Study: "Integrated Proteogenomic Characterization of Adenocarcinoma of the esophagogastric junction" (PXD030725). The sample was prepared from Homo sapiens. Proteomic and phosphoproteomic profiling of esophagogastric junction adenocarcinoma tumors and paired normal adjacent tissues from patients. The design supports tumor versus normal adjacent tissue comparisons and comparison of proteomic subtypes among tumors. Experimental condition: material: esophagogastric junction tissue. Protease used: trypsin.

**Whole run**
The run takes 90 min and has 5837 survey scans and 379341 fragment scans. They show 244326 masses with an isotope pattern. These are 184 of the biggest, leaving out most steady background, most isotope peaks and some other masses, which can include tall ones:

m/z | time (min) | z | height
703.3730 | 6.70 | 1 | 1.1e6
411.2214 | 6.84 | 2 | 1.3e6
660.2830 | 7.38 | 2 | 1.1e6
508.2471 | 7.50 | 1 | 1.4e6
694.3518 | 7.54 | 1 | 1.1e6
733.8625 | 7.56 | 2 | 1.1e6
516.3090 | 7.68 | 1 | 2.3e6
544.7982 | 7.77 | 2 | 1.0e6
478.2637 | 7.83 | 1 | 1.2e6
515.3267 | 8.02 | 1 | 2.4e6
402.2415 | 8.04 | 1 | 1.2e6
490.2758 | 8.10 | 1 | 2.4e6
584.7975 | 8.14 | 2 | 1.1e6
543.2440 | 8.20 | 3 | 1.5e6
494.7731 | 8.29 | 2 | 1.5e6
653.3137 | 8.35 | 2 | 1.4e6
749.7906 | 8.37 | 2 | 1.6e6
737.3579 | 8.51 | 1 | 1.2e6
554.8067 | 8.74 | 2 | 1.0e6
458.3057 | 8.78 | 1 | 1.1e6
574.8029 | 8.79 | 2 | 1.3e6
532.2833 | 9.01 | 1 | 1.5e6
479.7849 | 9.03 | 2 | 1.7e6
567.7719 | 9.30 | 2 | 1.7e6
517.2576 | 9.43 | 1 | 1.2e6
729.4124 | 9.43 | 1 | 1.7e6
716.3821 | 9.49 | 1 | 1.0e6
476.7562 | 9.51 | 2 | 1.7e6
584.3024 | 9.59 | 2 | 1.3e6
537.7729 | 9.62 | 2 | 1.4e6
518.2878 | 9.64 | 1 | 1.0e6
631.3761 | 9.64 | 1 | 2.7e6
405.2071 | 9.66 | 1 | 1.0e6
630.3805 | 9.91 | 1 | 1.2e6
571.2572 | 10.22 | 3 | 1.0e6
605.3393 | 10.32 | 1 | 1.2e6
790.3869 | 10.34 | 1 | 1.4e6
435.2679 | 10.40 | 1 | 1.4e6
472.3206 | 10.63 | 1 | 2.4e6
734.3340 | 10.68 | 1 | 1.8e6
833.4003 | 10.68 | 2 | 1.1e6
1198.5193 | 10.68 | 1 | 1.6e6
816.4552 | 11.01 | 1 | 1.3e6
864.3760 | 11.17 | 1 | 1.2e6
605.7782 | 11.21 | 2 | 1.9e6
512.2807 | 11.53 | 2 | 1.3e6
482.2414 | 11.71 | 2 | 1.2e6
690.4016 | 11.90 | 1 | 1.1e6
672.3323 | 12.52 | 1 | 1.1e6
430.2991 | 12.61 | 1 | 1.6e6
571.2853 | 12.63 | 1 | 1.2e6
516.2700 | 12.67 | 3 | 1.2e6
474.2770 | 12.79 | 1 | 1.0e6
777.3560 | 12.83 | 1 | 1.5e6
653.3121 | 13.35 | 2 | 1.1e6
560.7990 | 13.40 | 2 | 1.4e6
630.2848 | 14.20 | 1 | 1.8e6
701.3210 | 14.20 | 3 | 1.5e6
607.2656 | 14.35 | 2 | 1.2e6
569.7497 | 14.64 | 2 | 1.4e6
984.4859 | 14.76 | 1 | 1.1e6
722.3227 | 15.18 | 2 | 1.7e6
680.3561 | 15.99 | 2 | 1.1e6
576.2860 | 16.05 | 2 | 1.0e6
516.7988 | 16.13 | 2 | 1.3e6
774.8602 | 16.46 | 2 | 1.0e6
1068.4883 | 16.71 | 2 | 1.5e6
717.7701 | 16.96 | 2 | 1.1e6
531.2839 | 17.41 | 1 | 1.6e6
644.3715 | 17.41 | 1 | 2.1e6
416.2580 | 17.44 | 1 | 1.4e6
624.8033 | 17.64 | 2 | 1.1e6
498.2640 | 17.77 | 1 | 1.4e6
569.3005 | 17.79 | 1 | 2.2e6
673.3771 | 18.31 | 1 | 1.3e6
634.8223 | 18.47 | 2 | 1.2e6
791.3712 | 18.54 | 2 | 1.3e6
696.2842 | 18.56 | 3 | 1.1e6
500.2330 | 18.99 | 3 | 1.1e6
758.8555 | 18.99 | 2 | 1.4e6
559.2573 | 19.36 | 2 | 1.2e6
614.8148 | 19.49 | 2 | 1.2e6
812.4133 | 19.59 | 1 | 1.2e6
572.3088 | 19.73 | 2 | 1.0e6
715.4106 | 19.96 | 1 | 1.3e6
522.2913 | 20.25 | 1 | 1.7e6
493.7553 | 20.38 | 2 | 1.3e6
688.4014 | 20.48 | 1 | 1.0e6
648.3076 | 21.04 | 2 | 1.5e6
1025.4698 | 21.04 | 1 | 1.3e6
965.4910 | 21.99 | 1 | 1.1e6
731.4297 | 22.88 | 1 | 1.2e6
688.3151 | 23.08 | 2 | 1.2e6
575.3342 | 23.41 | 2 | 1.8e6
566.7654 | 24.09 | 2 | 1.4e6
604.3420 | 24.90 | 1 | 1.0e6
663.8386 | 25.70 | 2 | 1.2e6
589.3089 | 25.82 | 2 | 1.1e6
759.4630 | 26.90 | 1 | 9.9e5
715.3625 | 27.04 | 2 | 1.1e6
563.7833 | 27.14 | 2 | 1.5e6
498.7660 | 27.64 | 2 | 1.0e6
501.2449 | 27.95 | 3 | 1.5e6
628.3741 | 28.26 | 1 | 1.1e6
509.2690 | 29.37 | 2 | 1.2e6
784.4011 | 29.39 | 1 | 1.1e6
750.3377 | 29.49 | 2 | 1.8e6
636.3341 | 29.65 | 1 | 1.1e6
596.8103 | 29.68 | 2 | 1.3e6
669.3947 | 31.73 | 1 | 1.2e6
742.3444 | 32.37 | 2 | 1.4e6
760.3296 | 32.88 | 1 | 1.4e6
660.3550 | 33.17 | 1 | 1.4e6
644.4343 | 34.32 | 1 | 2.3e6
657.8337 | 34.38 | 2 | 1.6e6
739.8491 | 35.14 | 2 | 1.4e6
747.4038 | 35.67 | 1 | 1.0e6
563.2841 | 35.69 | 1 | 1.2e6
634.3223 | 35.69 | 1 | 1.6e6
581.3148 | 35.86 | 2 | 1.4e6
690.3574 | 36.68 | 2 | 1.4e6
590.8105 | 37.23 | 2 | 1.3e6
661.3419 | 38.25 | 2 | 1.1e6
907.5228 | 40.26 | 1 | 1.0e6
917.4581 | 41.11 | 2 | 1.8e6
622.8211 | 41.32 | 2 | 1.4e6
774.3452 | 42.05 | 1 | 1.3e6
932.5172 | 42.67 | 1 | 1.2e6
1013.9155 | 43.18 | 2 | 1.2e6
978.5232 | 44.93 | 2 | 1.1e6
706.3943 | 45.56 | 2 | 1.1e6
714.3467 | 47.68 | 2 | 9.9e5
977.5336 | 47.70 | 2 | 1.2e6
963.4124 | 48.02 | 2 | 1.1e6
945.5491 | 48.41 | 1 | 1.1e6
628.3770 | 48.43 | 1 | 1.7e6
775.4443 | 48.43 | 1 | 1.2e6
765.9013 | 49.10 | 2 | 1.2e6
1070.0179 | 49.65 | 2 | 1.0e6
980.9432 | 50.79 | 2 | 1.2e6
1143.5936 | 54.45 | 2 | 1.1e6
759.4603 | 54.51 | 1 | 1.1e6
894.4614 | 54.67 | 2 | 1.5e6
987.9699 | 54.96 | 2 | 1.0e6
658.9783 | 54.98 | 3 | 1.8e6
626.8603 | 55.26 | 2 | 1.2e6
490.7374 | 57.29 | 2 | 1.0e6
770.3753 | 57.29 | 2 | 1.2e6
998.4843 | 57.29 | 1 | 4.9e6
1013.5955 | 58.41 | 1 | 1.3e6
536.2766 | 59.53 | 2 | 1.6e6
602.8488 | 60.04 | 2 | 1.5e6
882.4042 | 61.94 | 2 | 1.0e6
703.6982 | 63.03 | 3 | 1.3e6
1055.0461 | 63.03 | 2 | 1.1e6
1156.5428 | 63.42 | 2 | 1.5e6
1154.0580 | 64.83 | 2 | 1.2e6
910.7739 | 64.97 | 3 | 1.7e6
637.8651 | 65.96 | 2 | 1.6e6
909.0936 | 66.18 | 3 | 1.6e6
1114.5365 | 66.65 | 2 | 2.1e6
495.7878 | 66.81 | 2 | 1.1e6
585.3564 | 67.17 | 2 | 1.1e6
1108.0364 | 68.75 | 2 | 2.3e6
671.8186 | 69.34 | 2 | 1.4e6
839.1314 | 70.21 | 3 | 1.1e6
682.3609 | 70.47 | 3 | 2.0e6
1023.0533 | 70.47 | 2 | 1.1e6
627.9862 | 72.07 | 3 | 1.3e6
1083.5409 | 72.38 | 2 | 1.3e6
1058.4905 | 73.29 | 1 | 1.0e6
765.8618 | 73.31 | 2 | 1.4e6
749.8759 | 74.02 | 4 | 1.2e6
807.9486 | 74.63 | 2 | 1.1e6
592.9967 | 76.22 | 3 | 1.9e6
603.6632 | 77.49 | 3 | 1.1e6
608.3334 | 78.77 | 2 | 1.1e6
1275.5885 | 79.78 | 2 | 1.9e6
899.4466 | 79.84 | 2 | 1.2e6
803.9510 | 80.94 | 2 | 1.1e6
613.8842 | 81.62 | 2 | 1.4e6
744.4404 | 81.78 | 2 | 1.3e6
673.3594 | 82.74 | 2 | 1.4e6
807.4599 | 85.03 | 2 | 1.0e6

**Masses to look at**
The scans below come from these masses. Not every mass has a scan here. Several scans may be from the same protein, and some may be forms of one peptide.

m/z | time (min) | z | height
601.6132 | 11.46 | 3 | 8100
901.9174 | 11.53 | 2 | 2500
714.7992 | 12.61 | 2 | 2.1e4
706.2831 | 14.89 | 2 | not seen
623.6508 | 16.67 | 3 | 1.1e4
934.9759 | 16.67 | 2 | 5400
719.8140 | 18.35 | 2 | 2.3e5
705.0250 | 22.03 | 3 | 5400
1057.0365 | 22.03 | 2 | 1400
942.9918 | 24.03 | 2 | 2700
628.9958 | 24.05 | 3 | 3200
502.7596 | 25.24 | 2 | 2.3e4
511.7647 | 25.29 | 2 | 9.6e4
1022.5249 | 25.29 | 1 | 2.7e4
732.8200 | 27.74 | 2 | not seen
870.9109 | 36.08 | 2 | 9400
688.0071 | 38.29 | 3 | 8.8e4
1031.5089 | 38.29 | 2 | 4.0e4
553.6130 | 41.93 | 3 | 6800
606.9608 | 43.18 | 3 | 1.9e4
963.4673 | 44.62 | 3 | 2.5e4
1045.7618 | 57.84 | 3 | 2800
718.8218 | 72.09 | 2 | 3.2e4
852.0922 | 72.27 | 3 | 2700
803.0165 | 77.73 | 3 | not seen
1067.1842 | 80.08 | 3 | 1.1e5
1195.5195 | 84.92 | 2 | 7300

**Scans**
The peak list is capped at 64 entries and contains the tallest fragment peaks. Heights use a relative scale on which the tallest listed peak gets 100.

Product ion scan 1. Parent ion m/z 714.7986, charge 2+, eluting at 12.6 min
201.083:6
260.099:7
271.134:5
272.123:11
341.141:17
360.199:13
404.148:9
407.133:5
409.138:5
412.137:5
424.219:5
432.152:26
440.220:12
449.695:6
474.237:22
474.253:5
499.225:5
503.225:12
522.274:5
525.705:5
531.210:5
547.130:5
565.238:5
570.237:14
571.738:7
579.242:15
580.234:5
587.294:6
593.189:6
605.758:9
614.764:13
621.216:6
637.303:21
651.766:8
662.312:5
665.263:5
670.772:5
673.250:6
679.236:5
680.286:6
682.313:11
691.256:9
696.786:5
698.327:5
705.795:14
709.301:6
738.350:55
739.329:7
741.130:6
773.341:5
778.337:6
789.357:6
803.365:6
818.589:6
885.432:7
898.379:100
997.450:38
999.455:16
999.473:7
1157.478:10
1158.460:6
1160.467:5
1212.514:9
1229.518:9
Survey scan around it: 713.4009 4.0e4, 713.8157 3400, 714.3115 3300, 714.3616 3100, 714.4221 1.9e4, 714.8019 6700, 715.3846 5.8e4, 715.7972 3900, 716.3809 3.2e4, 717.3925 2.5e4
Annotated peaks:
y3 +GQR: 360.20
y4 +N: 474.24
y5 +Y: 637.30
y6 +T: 738.35
y7 +C(+57.02): 898.38
y7²⁺: 449.70
y8 +V: 997.45
y8²⁺: 499.23
y9 +C(+57.02): 1157.48
y9²⁺: 579.24
y10²⁺ +A: 614.76
b2 +AE: 201.08
b3 +A: 272.12
b4 +C(+57.02): 432.15
b6 +VC(+57.02): 691.26
y9-H2O²⁺: 570.24
y10-H2O²⁺: 605.76
y11-NH3²⁺: 670.77
precursor-H2O²⁺: 705.80
Assignment: AEAC(+57.02)VC(+57.02)TYNGQR
Confidence in the match: 0.99
Protein: Mucin-5AC (MUC5AC, P98088)

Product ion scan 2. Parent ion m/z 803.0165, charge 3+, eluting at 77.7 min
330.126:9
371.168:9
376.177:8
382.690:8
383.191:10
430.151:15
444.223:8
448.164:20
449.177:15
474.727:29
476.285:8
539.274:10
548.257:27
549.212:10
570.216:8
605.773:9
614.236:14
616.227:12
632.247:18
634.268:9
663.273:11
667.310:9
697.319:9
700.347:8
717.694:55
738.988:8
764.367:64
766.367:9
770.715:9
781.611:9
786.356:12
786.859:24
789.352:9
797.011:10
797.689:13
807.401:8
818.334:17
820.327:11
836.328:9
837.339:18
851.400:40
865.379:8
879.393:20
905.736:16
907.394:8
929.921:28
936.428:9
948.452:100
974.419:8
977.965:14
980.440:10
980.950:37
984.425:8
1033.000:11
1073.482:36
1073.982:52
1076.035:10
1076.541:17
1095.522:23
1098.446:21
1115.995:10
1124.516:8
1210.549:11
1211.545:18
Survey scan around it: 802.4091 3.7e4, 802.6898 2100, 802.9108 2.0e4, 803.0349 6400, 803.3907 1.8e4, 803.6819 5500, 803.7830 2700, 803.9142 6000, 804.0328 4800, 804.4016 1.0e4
Annotated peaks:
y4: 376.18
y7 +GPH: 667.31
y8 +P: 764.37
y8²⁺: 382.69
y9 +S: 851.40
y10 +P: 948.45
y10²⁺: 474.73
y11 +F: 1095.52
y11²⁺: 548.26
y12 +D: 1210.55
y12²⁺: 605.77
y15²⁺ +FDV: 786.36
y16²⁺ +W: 879.39
y17²⁺ +T: 929.92
y18²⁺ +T: 980.44
y19²⁺ +W: 1073.48
b3 +C(+57.02)TW: 448.16
b4 +T: 549.21
b6 +TW: 836.33
b8 +FD: 1098.45
b3-H2O: 430.15
b5-H2O: 632.25
b6-H2O: 818.33
precursor-H2O³⁺: 797.01
DVD internal: 330.13
WFD internal: 449.18
y19²⁺ M+1: 1073.98
Assignment: C(+57.02)TWTTWFDVDFPSPGPHGGDK
Confidence in the match: 0.99
Protein: Mucin-5AC (MUC5AC, P98088)

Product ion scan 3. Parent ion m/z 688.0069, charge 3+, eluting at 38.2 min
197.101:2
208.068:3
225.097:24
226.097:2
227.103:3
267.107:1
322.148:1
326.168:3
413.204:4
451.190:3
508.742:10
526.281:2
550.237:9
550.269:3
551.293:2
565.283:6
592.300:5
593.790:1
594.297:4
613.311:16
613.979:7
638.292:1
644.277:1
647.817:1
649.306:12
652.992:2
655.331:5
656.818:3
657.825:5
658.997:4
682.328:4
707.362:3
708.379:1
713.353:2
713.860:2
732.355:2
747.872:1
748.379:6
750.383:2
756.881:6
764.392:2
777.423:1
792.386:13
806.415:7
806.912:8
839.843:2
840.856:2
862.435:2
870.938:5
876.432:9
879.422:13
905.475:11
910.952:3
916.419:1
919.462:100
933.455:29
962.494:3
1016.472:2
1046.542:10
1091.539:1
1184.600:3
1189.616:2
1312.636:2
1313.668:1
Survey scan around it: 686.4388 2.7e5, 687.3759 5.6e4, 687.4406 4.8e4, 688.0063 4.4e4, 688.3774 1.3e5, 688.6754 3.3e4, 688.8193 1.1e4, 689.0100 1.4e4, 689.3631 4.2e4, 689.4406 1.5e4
Annotated peaks:
y4: 550.24
y5 +V: 649.31
y6 +V: 748.38
y7 +Q: 876.43
y8 +G: 933.46
y9 +L: 1046.54
y10²⁺ +H: 592.30
y11 +E: 1312.64
y11²⁺: 656.82
y14²⁺ +VSI: 806.42
y15²⁺ +E: 870.94
y16²⁺ +P: 919.46
y16³⁺: 613.31
y17³⁺ +H: 659.00
b2 +SH: 225.10
b3 +P: 322.15
b4 +E: 451.19
b4²⁺: 226.10
b5 +V: 550.27
b7 +SI: 750.38
b8 +E: 879.42
b9 +H: 1016.47
b9²⁺: 508.74
b10²⁺ +L: 565.28
b11²⁺ +G: 593.79
b12²⁺ +Q: 657.83
b13²⁺ +V: 707.36
b14²⁺ +V: 756.88
y4-NH3²⁺: 267.11
y8-NH3: 916.42
y11-H2O²⁺: 647.82
y13-H2O²⁺: 747.87
y15-NH3²⁺: 862.44
y16-NH3²⁺: 910.95
b7-H2O: 732.36
a2: 197.10
precursor-NH3³⁺: 682.33
PE internal: 227.10
PEV internal: 326.17
PEVS internal: 413.20
PEVSI internal: 526.28
PEVSIE internal: 655.33
y14²⁺ M+1: 806.91
Assignment: SHPEVSIEHLGQVVQC(+57.02)SR
Confidence in the match: 0.99
Protein: Mucin-5AC (MUC5AC, P98088)

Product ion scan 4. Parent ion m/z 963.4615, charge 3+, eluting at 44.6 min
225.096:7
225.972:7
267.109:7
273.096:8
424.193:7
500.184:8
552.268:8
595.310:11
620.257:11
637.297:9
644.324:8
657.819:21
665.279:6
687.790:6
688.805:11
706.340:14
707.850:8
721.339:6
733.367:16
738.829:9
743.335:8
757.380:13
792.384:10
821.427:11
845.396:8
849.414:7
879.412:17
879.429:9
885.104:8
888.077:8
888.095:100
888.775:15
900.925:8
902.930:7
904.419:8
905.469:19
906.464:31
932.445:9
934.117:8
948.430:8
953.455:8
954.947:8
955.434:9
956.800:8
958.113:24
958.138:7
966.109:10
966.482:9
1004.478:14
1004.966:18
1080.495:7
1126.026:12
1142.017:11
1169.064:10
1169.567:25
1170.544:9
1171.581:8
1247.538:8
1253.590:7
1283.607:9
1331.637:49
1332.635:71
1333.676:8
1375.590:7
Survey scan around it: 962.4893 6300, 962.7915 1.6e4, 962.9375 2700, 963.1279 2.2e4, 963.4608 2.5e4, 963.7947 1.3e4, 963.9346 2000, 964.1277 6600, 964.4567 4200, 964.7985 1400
Annotated peaks:
y6: 733.37
y11²⁺: 688.81
y23²⁺: 1332.64
b2 +SH: 225.10
b6: 637.30
b8 +IE: 879.43
b12²⁺: 657.82
y7-NH3: 845.40
y10-H2O: 1247.54
Assignment: SHPEVSIEHLGQVVQ(-17.03)C(+57.02)SREEGLVC(+57.02)R
Confidence in the match: 0.35
Other possibilities: anything else (confidence 0.65)
Protein: Mucin-5AC (MUC5AC, P98088), if the peptide is right

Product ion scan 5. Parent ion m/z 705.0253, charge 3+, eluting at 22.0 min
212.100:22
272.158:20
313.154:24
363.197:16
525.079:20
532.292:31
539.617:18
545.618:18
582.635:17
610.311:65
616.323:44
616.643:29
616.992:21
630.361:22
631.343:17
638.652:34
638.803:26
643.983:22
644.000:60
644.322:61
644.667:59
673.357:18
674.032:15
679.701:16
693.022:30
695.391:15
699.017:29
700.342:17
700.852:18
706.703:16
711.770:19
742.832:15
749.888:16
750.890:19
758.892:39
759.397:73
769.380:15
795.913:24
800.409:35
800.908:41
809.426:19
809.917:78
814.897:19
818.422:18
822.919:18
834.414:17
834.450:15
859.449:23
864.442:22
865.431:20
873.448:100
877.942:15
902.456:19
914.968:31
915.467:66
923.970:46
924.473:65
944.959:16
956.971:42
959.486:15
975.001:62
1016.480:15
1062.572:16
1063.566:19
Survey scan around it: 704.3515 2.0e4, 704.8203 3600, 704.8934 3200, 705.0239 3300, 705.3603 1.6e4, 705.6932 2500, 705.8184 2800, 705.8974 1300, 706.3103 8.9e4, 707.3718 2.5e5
Annotated peaks:
y18²⁺: 956.97
b3 +TVA: 272.16
b6 +TTR: 630.36
b10: 1062.57
b15²⁺: 758.89
b16²⁺ +T: 809.43
b17²⁺ +Q: 873.45
b18²⁺ +T: 923.97
b15-H2O²⁺: 749.89
b16-H2O²⁺: 800.41
b16-NH3²⁺: 800.91
b17-H2O²⁺: 864.44
b18-H2O²⁺: 914.97
b18-NH3²⁺: 915.47
precursor-H2O³⁺: 699.02
b18²⁺ M+1: 924.47
b10 M+1: 1063.57
Assignment: TVATTRPTPHPTGAQTQTTF
Confidence in the match: 0.90
Protein: Mucin-5AC (MUC5AC, P98088)

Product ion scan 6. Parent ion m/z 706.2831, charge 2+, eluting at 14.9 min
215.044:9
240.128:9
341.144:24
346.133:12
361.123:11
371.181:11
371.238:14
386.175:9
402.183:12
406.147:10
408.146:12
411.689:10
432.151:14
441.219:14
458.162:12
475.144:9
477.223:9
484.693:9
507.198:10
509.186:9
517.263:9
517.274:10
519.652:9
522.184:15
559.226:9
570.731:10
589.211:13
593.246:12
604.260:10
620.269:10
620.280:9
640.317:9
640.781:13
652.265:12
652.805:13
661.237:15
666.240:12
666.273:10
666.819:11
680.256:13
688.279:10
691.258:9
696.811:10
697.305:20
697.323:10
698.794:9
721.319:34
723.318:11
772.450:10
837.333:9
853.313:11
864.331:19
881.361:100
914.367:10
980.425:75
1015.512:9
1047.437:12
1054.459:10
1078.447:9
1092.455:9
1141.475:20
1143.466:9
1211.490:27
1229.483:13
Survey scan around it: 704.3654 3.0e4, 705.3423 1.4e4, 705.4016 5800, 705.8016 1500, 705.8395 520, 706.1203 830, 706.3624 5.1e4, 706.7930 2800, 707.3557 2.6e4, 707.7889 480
Annotated peaks:
y5: 620.28
y6 +T: 721.32
y7 +C(+57.02): 881.36
y8 +V: 980.43
y9²⁺ +C(+57.02): 570.73
y10 +A: 1211.49
b4: 432.15
b6 +VC(+57.02): 691.26
y7-NH3: 864.33
Assignment: AEAC(+57.02)VC(+57.02)TYN(-17.03)GQR
Confidence in the match: 0.45
Other possibilities: AEAC(+57.02)VC(+57.02)TYNGQ(-17.03)R (confidence 0.25); anything else (confidence 0.30)
Protein: Mucin-5AC (MUC5AC, P98088), if the peptide is right

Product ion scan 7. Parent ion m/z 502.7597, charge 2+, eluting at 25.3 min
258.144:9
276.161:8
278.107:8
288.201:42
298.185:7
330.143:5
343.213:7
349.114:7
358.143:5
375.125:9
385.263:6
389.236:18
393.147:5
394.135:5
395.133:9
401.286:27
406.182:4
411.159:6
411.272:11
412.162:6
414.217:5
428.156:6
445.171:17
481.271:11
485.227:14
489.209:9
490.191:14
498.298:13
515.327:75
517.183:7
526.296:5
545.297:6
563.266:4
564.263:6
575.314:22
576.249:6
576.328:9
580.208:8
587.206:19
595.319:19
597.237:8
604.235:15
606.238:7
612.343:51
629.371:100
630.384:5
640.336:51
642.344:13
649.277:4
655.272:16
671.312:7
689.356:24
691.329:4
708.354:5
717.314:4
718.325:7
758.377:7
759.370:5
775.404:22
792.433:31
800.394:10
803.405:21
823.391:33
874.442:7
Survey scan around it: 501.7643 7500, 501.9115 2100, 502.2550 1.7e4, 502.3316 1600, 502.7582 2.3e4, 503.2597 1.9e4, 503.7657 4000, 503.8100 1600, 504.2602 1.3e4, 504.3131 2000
Annotated peaks:
y2 +IR: 288.20
y3 +I: 401.29
y4 +N: 515.33
y5 +N: 629.37
y6 +Y: 792.43
b4: 490.19
b5 +N: 604.24
b6 +I: 717.31
y4-NH3: 498.30
y5-NH3: 612.34
y6-NH3: 775.40
b3-H2O: 358.14
b5-NH3: 587.21
Assignment: (-18.01)-ETYNNIIR
Confidence in the match: 0.75
Other possibilities: anything else (confidence 0.25)
Protein: Mucin-5AC (MUC5AC, P98088), if the peptide is right

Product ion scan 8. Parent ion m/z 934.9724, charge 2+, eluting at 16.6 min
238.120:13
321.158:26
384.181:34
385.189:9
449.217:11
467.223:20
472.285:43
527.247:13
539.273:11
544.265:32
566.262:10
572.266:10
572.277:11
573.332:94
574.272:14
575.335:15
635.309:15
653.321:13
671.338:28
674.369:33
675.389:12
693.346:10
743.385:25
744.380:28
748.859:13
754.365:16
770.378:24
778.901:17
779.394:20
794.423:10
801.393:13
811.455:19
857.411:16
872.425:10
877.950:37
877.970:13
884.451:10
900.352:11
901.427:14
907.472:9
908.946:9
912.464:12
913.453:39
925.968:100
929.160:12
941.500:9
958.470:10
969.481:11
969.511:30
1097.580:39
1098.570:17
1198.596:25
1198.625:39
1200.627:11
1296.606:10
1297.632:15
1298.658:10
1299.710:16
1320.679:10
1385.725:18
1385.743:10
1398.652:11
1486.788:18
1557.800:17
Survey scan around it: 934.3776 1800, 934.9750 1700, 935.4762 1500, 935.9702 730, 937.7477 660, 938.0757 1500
Annotated peaks:
y4: 472.29
y5 +T: 573.33
y7 +HT: 811.46
y9 +GT: 969.51
y10 +Q: 1097.58
y11 +T: 1198.63
y14²⁺ +TSV: 743.39
y15²⁺ +A: 778.90
y17²⁺ +PT: 877.95
b5: 384.18
b7 +TS: 572.27
b8 +V: 671.34
b14: 1296.61
y7-NH3: 794.42
y15-NH3²⁺: 770.38
b6-H2O: 467.22
b8-H2O: 653.32
b9-H2O: 754.37
precursor-H2O²⁺: 925.97
Assignment: GGPTATSVTQGTHTTPVTR
Confidence in the match: 0.99
Protein: Mucin-5AC (MUC5AC, P98088)

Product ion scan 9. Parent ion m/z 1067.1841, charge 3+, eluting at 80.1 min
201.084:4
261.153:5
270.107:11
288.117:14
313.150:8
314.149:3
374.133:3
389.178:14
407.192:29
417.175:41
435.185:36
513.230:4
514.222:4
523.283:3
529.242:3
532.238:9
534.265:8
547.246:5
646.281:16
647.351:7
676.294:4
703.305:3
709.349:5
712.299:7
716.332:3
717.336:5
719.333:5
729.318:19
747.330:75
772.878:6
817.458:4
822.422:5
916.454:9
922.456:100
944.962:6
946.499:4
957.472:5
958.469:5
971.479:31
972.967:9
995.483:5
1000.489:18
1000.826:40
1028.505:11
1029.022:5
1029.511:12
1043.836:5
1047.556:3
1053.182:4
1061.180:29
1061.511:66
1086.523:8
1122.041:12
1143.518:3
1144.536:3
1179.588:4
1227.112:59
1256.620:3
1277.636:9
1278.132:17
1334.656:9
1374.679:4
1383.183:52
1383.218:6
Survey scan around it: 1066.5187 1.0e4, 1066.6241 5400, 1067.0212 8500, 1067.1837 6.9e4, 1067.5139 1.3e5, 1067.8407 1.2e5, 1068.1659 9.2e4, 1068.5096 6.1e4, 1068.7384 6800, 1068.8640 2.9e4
Annotated peaks:
y2 +NK: 261.15
y4 +C(+57.02)L: 534.27
y5 +I: 647.35
y7 +GL: 817.46
y8 +E: 946.50
y9 +T: 1047.56
y12²⁺ +C(+57.02)SH: 716.33
y13²⁺ +I: 772.88
y14²⁺ +V: 822.42
y18²⁺: 1029.02
y19²⁺ +D: 1086.52
y20²⁺ +A: 1122.04
y22²⁺ +PL: 1227.11
y23²⁺ +T: 1277.64
y24²⁺ +N: 1334.66
y25²⁺ +P: 1383.18
y26³⁺ +F: 971.48
y27³⁺ +S: 1000.49
b2 +AE: 201.08
b3 +S: 288.12
b4 +F: 435.19
b5 +P: 532.24
b6 +N: 646.28
b7 +T: 747.33
b9 +PL: 957.47
b10 +A: 1028.51
b11 +D: 1143.52
b12 +L: 1256.62
y25-NH3²⁺: 1374.68
b3-H2O: 270.11
b4-H2O: 417.18
b5-H2O: 514.22
b7-H2O: 729.32
a4: 407.19
a7: 719.33
precursor-H2O³⁺: 1061.18
precursor-NH3³⁺: 1061.51
PNT internal: 313.15
PNTPL internal: 523.28
b9 M+1: 958.47
y27³⁺ M+1: 1000.83
b10 M+1: 1029.51
y23²⁺ M+1: 1278.13
Assignment: AESFPNTPLADLGQDVIC(+57.02)SHTEGLIC(+57.02)LNK
Confidence in the match: 0.99
Protein: Mucin-5AC (MUC5AC, P98088)

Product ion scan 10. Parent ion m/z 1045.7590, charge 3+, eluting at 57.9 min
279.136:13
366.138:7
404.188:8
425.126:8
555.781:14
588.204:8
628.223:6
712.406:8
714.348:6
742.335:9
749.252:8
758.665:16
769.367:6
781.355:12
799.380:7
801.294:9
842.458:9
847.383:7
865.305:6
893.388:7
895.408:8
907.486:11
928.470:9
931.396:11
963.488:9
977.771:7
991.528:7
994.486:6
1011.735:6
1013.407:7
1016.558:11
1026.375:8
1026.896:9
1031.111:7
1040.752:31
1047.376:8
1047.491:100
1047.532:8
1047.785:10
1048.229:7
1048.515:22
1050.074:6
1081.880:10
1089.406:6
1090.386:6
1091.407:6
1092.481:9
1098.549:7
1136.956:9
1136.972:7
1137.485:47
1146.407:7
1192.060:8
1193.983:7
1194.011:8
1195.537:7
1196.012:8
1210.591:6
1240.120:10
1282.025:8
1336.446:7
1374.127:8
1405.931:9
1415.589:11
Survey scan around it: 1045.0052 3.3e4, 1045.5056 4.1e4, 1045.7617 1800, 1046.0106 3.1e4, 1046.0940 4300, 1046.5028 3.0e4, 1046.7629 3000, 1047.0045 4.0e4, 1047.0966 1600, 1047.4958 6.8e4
Annotated peaks:
y14²⁺: 931.40
y18²⁺: 1136.97
y19²⁺ +N: 1194.01
b5: 749.25
b8 +NPE: 1089.41
b9 +G: 1146.41
Assignment: FC(+57.02)DYYNPEGQC(+57.02)EWHYQPC(+57.02)GVPC(+57.02)LR
Confidence in the match: 0.45
Other possibilities: anything else (confidence 0.55)
Protein: Mucin-5AC (MUC5AC, P98088), if the peptide is right

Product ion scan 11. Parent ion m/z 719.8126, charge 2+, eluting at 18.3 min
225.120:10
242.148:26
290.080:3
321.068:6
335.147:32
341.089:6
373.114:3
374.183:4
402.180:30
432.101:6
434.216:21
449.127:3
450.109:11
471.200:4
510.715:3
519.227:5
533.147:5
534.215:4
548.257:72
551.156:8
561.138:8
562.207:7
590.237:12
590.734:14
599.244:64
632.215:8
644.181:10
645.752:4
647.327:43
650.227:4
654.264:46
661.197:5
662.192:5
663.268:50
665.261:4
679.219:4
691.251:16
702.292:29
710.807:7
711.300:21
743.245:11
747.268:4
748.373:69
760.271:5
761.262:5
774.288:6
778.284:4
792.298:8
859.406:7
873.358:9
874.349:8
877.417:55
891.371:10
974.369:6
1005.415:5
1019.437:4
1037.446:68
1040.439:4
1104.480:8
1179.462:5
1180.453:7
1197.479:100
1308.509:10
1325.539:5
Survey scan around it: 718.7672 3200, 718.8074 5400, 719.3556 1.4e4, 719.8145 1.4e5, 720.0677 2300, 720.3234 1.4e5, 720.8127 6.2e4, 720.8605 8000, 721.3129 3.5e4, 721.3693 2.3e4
Annotated peaks:
y2 +C(+57.02)R: 335.15
y3 +V: 434.22
y4 +N: 548.26
y5 +V: 647.33
y6 +T: 748.37
y7 +E: 877.42
y8 +C(+57.02): 1037.45
y8²⁺: 519.23
y9 +C(+57.02): 1197.48
y9²⁺: 599.24
y10 +Q: 1325.54
y10²⁺: 663.27
b2 +IQ: 242.15
b3 +C(+57.02): 402.18
b4 +C(+57.02): 562.21
b5 +E: 691.25
b6 +T: 792.30
b7 +V: 891.37
b8 +N: 1005.42
b9 +V: 1104.48
y7-H2O: 859.41
y8-H2O: 1019.44
y8-NH3²⁺: 510.72
y9-H2O: 1179.46
y9-NH3: 1180.45
y9-H2O²⁺: 590.24
y9-NH3²⁺: 590.73
y10-NH3: 1308.51
y10-H2O²⁺: 654.26
b2-NH3: 225.12
b6-H2O: 774.29
b7-H2O: 873.36
b7-NH3: 874.35
a3: 374.18
a4: 534.22
precursor-H2O²⁺: 710.81
precursor-NH3²⁺: 711.30
C(+57.02)E internal: 290.08
C(+57.02)C(+57.02) internal: 321.07
C(+57.02)C(+57.02)E-H2O internal: 432.10
QC(+57.02)C(+57.02) internal: 449.13
C(+57.02)C(+57.02)E internal: 450.11
C(+57.02)C(+57.02)ET internal: 551.16
Assignment: IQC(+57.02)C(+57.02)ETVNVC(+57.02)R
Confidence in the match: 0.99
Protein: Mucin-5AC (MUC5AC, P98088)

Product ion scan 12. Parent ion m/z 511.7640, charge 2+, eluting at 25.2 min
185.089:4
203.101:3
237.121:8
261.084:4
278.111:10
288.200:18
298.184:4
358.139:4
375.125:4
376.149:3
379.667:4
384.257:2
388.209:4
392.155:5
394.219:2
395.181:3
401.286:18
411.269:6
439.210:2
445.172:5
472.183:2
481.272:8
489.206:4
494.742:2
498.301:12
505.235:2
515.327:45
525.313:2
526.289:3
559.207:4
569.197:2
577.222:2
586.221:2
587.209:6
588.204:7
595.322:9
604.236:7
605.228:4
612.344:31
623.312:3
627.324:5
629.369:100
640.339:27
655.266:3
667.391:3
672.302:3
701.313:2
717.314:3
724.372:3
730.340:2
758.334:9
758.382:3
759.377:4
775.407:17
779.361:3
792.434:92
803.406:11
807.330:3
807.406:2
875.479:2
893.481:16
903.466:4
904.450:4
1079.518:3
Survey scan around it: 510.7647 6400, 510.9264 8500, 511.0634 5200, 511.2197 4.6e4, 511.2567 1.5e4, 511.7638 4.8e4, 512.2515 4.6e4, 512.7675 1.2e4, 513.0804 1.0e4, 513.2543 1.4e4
Annotated peaks:
y2 +IR: 288.20
y3 +I: 401.29
y4 +N: 515.33
y5 +N: 629.37
y6 +Y: 792.43
y7 +T: 893.48
y3-NH3: 384.26
y4-NH3: 498.30
y5-NH3: 612.34
y6-NH3: 775.41
y6-NH3²⁺: 388.21
b3-H2O: 376.15
b5-H2O: 604.24
b6-H2O: 717.31
a2: 203.10
YN internal: 278.11
YNN internal: 392.16
YNNI internal: 505.24
Assignment: ETYNNIIR
Confidence in the match: 0.99
Protein: Mucin-5AC (MUC5AC, P98088)

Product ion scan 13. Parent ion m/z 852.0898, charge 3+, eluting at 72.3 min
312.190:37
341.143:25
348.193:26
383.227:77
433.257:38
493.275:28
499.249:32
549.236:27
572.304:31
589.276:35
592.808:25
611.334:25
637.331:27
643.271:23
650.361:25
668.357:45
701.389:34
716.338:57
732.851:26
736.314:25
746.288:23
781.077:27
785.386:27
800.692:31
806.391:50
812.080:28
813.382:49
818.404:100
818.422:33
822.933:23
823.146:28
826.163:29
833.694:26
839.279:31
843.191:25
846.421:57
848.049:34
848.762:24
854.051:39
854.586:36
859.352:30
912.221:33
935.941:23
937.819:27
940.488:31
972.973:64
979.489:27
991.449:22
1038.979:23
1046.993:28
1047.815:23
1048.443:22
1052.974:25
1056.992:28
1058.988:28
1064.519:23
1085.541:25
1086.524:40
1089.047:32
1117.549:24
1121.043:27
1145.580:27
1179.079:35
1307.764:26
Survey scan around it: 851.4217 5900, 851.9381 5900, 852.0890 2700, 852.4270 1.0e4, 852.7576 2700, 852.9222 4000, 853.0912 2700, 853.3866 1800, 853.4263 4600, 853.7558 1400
Against scan 9, this peptide measures about 645.28 Da lighter. Shared peaks include scan 9's y12²⁺ and y19²⁺. Moved by the same mass: that scan's b9 to 312.19 (b3 here), b10 to 383.23 (b4 here), b12 to 611.33 (b6 here).
Annotated peaks:
y10²⁺: 592.81
y12²⁺ +C(+57.02)S: 716.34
y19²⁺: 1086.52
y22³⁺ +PLA: 818.40
b3 +TPL: 312.19
b4 +A: 383.23
b6 +DL: 611.33
b7 +G: 668.36
precursor-NH3³⁺: 846.42
Assignment: TPLADLGQDVIC(+57.02)SHTEGLIC(+57.02)LNK
Confidence in the match: 0.60
Other possibilities: anything else (confidence 0.40)
Protein: Mucin-5AC (MUC5AC, P98088), if the peptide is right

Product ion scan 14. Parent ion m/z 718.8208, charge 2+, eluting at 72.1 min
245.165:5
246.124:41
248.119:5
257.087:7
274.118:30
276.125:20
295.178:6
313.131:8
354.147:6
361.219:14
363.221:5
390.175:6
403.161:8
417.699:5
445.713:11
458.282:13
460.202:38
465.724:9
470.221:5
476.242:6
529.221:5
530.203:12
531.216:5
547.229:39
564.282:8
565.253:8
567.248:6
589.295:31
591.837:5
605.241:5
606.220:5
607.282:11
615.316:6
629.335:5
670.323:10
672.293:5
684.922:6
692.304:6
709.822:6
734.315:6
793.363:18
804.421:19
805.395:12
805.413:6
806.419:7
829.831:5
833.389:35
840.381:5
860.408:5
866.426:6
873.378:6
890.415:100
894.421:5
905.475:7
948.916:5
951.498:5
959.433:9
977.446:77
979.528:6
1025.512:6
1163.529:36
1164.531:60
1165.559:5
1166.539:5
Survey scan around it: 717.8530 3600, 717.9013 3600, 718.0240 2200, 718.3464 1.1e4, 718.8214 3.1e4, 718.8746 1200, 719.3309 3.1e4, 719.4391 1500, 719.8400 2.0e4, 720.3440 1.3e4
Annotated peaks:
y3 +VSR: 361.22
y4 +D: 476.24
y5 +M: 607.28
y6 +W: 793.36
y7 +P: 890.42
y7²⁺: 445.71
y8 +S: 977.45
y9 +W: 1163.53
b2 +C(+57.02)L: 274.12
b3 +W: 460.20
b4 +S: 547.23
y7-NH3: 873.38
y8-H2O: 959.43
b4-H2O: 529.22
a2: 246.12
precursor-H2O²⁺: 709.82
PWMD internal: 530.20
Assignment: C(+57.02)LWSPWMDVSR
Confidence in the match: 0.99
Protein: Mucin-5AC (MUC5AC, P98088)

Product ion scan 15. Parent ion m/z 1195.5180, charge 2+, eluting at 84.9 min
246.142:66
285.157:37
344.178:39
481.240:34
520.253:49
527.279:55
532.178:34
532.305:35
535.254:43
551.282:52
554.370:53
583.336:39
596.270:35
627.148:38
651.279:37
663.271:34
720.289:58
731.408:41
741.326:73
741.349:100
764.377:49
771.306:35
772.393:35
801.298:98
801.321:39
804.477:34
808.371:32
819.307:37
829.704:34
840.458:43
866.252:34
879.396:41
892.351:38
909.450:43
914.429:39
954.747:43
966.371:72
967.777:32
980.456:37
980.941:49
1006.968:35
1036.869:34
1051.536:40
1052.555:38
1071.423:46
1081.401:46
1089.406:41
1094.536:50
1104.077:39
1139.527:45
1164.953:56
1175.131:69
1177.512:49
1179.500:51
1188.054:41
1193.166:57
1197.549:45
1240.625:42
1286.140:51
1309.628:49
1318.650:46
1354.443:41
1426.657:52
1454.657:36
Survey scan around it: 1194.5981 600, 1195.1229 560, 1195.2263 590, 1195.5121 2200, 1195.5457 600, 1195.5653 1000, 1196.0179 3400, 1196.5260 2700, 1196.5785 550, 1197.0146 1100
Annotated peaks:
y8: 764.38
y13: 1309.63
y16²⁺ +WFD: 879.40
y18²⁺ +TT: 980.46
b4: 532.18
b6 +TW: 819.31
b7 +F: 966.37
b8 +D: 1081.40
b6-H2O: 801.30
Assignment: C(+39.99)TWTTWFDVDFPSPGPHGGDK
Confidence in the match: 0.30
Other possibilities: anything else (confidence 0.70)
Protein: Mucin-5AC (MUC5AC, P98088), if the peptide is right

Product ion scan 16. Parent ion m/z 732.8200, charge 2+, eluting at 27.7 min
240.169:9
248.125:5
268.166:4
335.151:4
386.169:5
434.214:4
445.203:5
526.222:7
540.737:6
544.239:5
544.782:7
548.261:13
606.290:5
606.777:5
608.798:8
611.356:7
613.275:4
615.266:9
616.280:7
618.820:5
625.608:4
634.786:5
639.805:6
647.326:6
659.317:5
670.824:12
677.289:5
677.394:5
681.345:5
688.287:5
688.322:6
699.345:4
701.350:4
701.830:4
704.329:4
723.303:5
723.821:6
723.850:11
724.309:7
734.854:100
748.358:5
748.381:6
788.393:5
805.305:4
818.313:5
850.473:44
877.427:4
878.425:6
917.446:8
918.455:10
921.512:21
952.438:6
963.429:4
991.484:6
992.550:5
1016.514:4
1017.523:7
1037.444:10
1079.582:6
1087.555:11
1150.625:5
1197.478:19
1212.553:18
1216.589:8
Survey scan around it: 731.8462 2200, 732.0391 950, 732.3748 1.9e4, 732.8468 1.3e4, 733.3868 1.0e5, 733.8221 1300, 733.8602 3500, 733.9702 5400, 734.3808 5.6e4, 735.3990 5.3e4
Relative to scan 11, this peptide measures about 26.01 Da heavier. Recurring here: that scan's y2, y3, y4, y5, y6, y7, y8 and y9. Shifted by that mass: that scan's b2 to 268.17, b6 to 818.31.
Annotated peaks:
y2 +C(+57.02)R: 335.15
y3 +V: 434.21
y4 +N: 548.26
y5 +V: 647.33
y6 +T: 748.38
y7 +E: 877.43
y8 +C(+57.02): 1037.44
y9 +C(+57.02): 1197.48
b2 +(+26.02)-IQ: 268.17
b6: 818.31
a2: 240.17
precursor-H2O²⁺: 723.82
precursor-NH3²⁺: 724.31
Assignment: (+26.02)-IQC(+57.02)C(+57.02)ETVNVC(+57.02)R
Confidence in the match: 0.85
Other possibilities: anything else (confidence 0.15)
Protein: Mucin-5AC (MUC5AC, P98088)

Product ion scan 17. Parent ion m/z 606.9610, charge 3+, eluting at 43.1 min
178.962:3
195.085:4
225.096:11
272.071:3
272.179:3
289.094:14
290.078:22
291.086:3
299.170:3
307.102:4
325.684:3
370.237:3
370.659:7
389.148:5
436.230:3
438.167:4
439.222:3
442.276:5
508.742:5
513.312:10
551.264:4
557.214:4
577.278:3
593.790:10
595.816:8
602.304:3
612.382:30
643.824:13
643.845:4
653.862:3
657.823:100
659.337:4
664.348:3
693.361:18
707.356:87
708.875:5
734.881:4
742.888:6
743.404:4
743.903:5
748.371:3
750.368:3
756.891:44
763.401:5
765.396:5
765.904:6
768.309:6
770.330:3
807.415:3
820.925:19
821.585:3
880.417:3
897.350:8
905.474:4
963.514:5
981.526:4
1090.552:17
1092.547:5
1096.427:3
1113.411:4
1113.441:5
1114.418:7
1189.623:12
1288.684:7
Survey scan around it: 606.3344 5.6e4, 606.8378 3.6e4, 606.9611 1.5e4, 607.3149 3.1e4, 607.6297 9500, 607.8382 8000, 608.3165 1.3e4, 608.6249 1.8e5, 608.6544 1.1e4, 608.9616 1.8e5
Compared with scan 3, the neutral mass is about 243.14 Da lighter. The peaks in common include that scan's b2, b7, b9²⁺, b11²⁺, b12²⁺, b13²⁺ and b14²⁺. Shifted by that mass: scan 3's y4 to 307.10 (y2 here).
Annotated peaks:
y2 +QC(+57.02): 307.10
b2 +SH: 225.10
b7: 750.37
b9²⁺ +EH: 508.74
b11²⁺ +LG: 593.79
b12²⁺ +Q: 657.82
b13²⁺ +V: 707.36
b14²⁺ +V: 756.89
b15²⁺ +Q: 820.93
y2-H2O: 289.09
y2-NH3: 290.08
y3-NH3: 389.15
b14-NH3²⁺: 748.37
LGQ internal: 299.17
HLGQ internal: 436.23
Assignment: SHPEVSIEHLGQVVQC(+57.02)
Confidence in the match: 0.99
Protein: Mucin-5AC (MUC5AC, P98088)

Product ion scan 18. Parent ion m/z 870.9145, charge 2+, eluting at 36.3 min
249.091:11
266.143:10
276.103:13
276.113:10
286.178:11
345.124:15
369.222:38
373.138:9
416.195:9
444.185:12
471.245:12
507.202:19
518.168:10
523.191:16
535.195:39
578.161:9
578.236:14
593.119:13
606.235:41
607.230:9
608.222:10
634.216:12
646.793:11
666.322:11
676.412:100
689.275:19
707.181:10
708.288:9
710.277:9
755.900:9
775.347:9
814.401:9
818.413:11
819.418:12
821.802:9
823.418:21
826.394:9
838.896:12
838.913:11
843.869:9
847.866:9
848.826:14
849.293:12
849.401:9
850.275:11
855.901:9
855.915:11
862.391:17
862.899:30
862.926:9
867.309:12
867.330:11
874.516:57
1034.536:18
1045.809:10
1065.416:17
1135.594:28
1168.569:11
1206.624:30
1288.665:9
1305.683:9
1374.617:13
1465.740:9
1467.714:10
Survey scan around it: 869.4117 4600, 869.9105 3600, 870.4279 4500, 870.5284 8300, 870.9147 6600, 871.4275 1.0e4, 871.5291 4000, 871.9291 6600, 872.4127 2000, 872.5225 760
Annotated peaks:
y3 +PPR: 369.22
y6 +PPL: 676.41
y8 +PT: 874.52
y9 +C(+57.02): 1034.54
y10 +T: 1135.59
y11 +A: 1206.62
y12 +V: 1305.68
y13 +C(+57.02): 1465.74
b2 +M(+15.99)Q: 276.10
b4 +C(+57.02)V: 535.20
b5 +A: 606.24
b7 +TC(+57.02): 867.31
b9 +PT: 1065.42
y12-NH3: 1288.67
b4-NH3: 518.17
b6-H2O: 689.28
b7-H2O: 849.29
b7-NH3: 850.28
a4: 507.20
a5: 578.24
precursor-CH4SO²⁺: 838.91
precursor-NH3²⁺: 862.39
precursor-NH3²⁺ M+1: 862.90
Assignment: M(+15.99)QC(+57.02)VATC(+57.02)PTPPLPPR
Confidence in the match: 0.99
Protein: Mucin-5AC (MUC5AC, P98088)

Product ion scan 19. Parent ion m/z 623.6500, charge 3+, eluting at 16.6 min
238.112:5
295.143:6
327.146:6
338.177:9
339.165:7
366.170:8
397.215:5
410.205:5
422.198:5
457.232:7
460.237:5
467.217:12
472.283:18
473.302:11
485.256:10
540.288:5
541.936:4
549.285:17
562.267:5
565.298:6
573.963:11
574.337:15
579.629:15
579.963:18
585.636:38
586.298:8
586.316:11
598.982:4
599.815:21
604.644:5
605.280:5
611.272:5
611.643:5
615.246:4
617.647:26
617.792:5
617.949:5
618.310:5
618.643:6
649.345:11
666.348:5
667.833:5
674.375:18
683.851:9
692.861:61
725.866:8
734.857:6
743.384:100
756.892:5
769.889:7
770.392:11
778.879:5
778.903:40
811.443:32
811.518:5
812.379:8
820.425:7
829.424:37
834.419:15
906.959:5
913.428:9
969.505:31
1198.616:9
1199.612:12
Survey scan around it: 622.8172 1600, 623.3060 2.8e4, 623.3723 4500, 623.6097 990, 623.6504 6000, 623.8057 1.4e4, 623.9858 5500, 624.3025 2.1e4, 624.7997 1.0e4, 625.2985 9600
Same neutral mass as scan 8, at another charge and at about the same time. Shared peaks include that scan's y4, y7, y9, y11, y14²⁺ and y15²⁺.
Annotated peaks:
y4: 472.28
y6 +TT: 674.38
y7 +H: 811.44
y9 +GT: 969.51
y9²⁺: 485.26
y10²⁺ +Q: 549.29
y11 +T: 1198.62
y11²⁺: 599.82
y12²⁺ +V: 649.35
y13²⁺ +S: 692.86
y14²⁺ +T: 743.38
y15²⁺ +A: 778.90
y16²⁺ +T: 829.42
y17³⁺ +P: 585.64
y18³⁺ +G: 604.64
y7-H2O²⁺: 397.22
y10-H2O²⁺: 540.29
y13-H2O²⁺: 683.85
y15-H2O²⁺: 769.89
y15-NH3²⁺: 770.39
y16-H2O²⁺: 820.43
b4-H2O: 295.14
b5-H2O: 366.17
b6-H2O: 467.22
precursor-H2O³⁺: 617.65
y11 M+1: 1199.61
Assignment: GGPTATSVTQGTHTTPVTR
Confidence in the match: 0.99
Protein: Mucin-5AC (MUC5AC, P98088)

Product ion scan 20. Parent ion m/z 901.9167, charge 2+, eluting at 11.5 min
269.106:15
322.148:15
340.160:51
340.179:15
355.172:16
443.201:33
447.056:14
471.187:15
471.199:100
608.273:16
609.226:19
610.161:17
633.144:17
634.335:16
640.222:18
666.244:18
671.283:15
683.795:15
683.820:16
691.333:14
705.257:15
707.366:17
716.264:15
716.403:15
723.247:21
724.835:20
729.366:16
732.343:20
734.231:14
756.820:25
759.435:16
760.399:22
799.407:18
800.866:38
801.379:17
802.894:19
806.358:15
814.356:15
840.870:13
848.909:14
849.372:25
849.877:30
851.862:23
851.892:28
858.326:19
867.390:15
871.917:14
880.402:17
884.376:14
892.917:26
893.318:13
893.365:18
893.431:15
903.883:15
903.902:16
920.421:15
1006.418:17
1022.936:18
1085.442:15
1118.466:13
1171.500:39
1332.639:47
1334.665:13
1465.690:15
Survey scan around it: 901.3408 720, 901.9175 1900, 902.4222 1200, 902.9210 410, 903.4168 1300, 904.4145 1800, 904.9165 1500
Annotated peaks:
y7: 760.40
y13: 1332.64
y14²⁺ +M: 732.34
y15²⁺ +H: 800.87
b3 +TTH: 340.16
b4 +M: 471.20
b11: 1171.50
b3-H2O: 322.15
b16-NH3²⁺: 806.36
precursor-H2O²⁺: 892.92
Assignment: TTHMPSASTEQPTATSR
Confidence in the match: 0.85
Other possibilities: anything else (confidence 0.15)
Protein: Mucin-5AC (MUC5AC, P98088)

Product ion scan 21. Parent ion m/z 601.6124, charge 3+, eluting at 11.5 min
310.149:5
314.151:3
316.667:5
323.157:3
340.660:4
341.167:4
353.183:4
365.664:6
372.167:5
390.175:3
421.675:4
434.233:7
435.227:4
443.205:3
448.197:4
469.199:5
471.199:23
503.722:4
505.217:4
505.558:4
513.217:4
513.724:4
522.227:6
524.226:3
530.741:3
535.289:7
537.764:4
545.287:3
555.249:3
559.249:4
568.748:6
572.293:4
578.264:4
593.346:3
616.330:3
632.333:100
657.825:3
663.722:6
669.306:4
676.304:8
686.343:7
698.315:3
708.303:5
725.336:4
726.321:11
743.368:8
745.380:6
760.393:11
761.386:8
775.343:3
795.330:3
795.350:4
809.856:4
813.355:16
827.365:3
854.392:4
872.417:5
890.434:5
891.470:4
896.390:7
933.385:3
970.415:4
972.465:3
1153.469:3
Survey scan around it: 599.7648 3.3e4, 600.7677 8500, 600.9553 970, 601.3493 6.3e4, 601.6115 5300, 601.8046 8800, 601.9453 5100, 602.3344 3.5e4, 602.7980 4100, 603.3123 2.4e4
Annotated peaks:
y4: 434.23
y5 +T: 535.29
y6 +P: 632.33
y6²⁺: 316.67
y7 +Q: 760.39
b4: 471.20
b7 +PSA: 726.32
b8 +S: 813.36
b10²⁺ +TE: 522.23
y7-NH3: 743.37
y8-NH3: 872.42
y9-H2O: 972.47
y10-NH3²⁺: 530.74
y13-H2O²⁺: 657.83
b7-H2O: 708.30
b8-H2O: 795.35
b9-H2O: 896.39
b10-H2O²⁺: 513.22
b13-H2O²⁺: 676.30
a4: 443.21
Assignment: TTHMPSASTEQPTATSR
Confidence in the match: 0.90
Protein: Mucin-5AC (MUC5AC, P98088)

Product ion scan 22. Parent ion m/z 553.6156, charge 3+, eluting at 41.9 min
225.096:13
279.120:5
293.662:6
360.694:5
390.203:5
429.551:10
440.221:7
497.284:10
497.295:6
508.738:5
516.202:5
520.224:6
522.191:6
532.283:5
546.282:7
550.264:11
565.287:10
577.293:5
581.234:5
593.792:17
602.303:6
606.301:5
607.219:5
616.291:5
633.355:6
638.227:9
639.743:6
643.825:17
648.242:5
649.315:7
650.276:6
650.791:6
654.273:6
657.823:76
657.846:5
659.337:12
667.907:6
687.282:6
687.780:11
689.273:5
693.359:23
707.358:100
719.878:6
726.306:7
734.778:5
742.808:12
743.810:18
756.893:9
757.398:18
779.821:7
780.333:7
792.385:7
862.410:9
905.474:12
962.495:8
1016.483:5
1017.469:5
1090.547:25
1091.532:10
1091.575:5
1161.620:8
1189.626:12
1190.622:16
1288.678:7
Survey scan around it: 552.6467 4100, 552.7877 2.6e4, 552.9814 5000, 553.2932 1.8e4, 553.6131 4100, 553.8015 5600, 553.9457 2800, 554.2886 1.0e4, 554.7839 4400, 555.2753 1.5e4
Against scan 17, the neutral mass is about 160.04 Da lighter. Recurring here: scan 17's b2, b9²⁺, b11²⁺, b12²⁺, b13²⁺ and b14²⁺.
Annotated peaks:
b2 +SH: 225.10
b5 +PEV: 550.26
b8²⁺ +SIE: 440.22
b9 +H: 1016.48
b9²⁺: 508.74
b10²⁺ +L: 565.29
b11²⁺ +G: 593.79
b12²⁺ +Q: 657.82
b13²⁺ +V: 707.36
b14²⁺ +V: 756.89
y10-H2O: 1091.58
b12-NH3²⁺: 649.32
Assignment: SHPEVSIEHLGQVVQ
Confidence in the match: 0.99
Protein: Mucin-5AC (MUC5AC, P98088)

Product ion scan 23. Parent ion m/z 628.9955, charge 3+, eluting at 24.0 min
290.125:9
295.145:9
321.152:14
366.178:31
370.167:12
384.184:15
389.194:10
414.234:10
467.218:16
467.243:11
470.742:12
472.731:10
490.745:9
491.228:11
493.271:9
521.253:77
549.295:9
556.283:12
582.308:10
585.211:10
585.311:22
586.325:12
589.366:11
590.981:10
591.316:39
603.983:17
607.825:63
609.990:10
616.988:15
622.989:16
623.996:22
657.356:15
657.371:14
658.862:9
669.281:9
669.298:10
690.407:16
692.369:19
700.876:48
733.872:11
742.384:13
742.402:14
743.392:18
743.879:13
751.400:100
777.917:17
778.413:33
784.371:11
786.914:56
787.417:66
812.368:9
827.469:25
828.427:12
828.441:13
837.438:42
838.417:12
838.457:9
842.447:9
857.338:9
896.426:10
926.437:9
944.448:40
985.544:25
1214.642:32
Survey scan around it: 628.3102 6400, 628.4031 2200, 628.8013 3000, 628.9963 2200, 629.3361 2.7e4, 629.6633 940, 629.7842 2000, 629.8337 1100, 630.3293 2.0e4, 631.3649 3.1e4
Annotated peaks:
y5: 589.37
y6 +T: 690.41
y7 +H: 827.47
y7²⁺: 414.23
y9 +GT: 985.54
y9²⁺: 493.27
y11 +TQ: 1214.64
y11²⁺: 607.83
y12²⁺ +V: 657.36
y13²⁺ +S: 700.88
y14²⁺ +T: 751.40
y15²⁺ +A: 786.91
y16²⁺ +T: 837.44
y17³⁺ +P: 590.98
y18³⁺ +G: 609.99
b5: 384.18
y13-NH3²⁺: 692.37
y14-H2O²⁺: 742.40
y15-H2O²⁺: 777.92
y15-NH3²⁺: 778.41
y16-H2O²⁺: 828.44
b5-H2O: 366.18
b6-H2O: 467.22
precursor-H2O³⁺: 622.99
y15²⁺ M+1: 787.42
Assignment: GGPTATSVTQGTHTTLVTR
Confidence in the match: 0.99
Protein: Mucin-5AC (MUC5AC, P98088)

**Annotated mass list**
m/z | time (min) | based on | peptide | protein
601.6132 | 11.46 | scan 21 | TTHMPSASTEQPTATSR | MUC5AC
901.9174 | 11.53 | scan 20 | TTHMPSASTEQPTATSR | MUC5AC
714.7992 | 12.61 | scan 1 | AEAC(+57.02)VC(+57.02)TYNGQR | MUC5AC
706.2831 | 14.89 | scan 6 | AEAC(+57.02)VC(+57.02)TYN(-17.03)GQR (only a guess) | MUC5AC, if the peptide is right
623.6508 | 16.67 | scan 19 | GGPTATSVTQGTHTTPVTR | MUC5AC
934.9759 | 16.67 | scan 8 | GGPTATSVTQGTHTTPVTR | MUC5AC
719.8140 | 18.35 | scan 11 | IQC(+57.02)C(+57.02)ETVNVC(+57.02)R | MUC5AC
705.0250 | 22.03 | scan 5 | TVATTRPTPHPTGAQTQTTF | MUC5AC
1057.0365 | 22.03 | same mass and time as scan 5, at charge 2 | TVATTRPTPHPTGAQTQTTF | MUC5AC
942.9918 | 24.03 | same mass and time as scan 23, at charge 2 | GGPTATSVTQGTHTTLVTR | MUC5AC
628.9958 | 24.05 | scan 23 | GGPTATSVTQGTHTTLVTR | MUC5AC
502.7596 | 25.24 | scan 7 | (-18.01)-ETYNNIIR (uncertain) | MUC5AC, if the peptide is right
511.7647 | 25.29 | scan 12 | ETYNNIIR | MUC5AC
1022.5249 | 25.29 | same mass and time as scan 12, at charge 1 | ETYNNIIR | MUC5AC
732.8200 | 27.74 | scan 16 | (+26.02)-IQC(+57.02)C(+57.02)ETVNVC(+57.02)R | MUC5AC
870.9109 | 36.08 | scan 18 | M(+15.99)QC(+57.02)VATC(+57.02)PTPPLPPR | MUC5AC
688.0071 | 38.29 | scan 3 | SHPEVSIEHLGQVVQC(+57.02)SR | MUC5AC
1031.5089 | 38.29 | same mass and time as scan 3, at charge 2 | SHPEVSIEHLGQVVQC(+57.02)SR | MUC5AC
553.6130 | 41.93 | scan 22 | SHPEVSIEHLGQVVQ | MUC5AC
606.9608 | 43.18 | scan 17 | SHPEVSIEHLGQVVQC(+57.02) | MUC5AC
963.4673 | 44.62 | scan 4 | SHPEVSIEHLGQVVQ(-17.03)C(+57.02)SREEGLVC(+57.02)R (only a guess) | MUC5AC, if the peptide is right
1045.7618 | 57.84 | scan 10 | FC(+57.02)DYYNPEGQC(+57.02)EWHYQPC(+57.02)GVPC(+57.02)LR (only a guess) | MUC5AC, if the peptide is right
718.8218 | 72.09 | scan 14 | C(+57.02)LWSPWMDVSR | MUC5AC
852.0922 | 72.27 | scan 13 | TPLADLGQDVIC(+57.02)SHTEGLIC(+57.02)LNK (uncertain) | MUC5AC, if the peptide is right
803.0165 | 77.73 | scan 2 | C(+57.02)TWTTWFDVDFPSPGPHGGDK | MUC5AC
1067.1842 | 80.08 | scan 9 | AESFPNTPLADLGQDVIC(+57.02)SHTEGLIC(+57.02)LNK | MUC5AC
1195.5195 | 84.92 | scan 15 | C(+39.99)TWTTWFDVDFPSPGPHGGDK (only a guess) | MUC5AC, if the peptide is right

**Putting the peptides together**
- Scans 1, 2, 3, 5, 8, 9, 11, 12, 14, 16, 17, 18, 19, 20, 21, 22 and 23: 14 peptides of Mucin-5AC (MUC5AC, P98088). These scans cover residues 1222-1236, 1272-1283, 1387-1397, 1626-1654, 1668-1678, 1686-1741, 1768-1775, 1796-1813, 2096-2114 and 2120-2140 of its 5654 residues. Scans 4, 6, 7, 10, 13 and 15 may belong here too.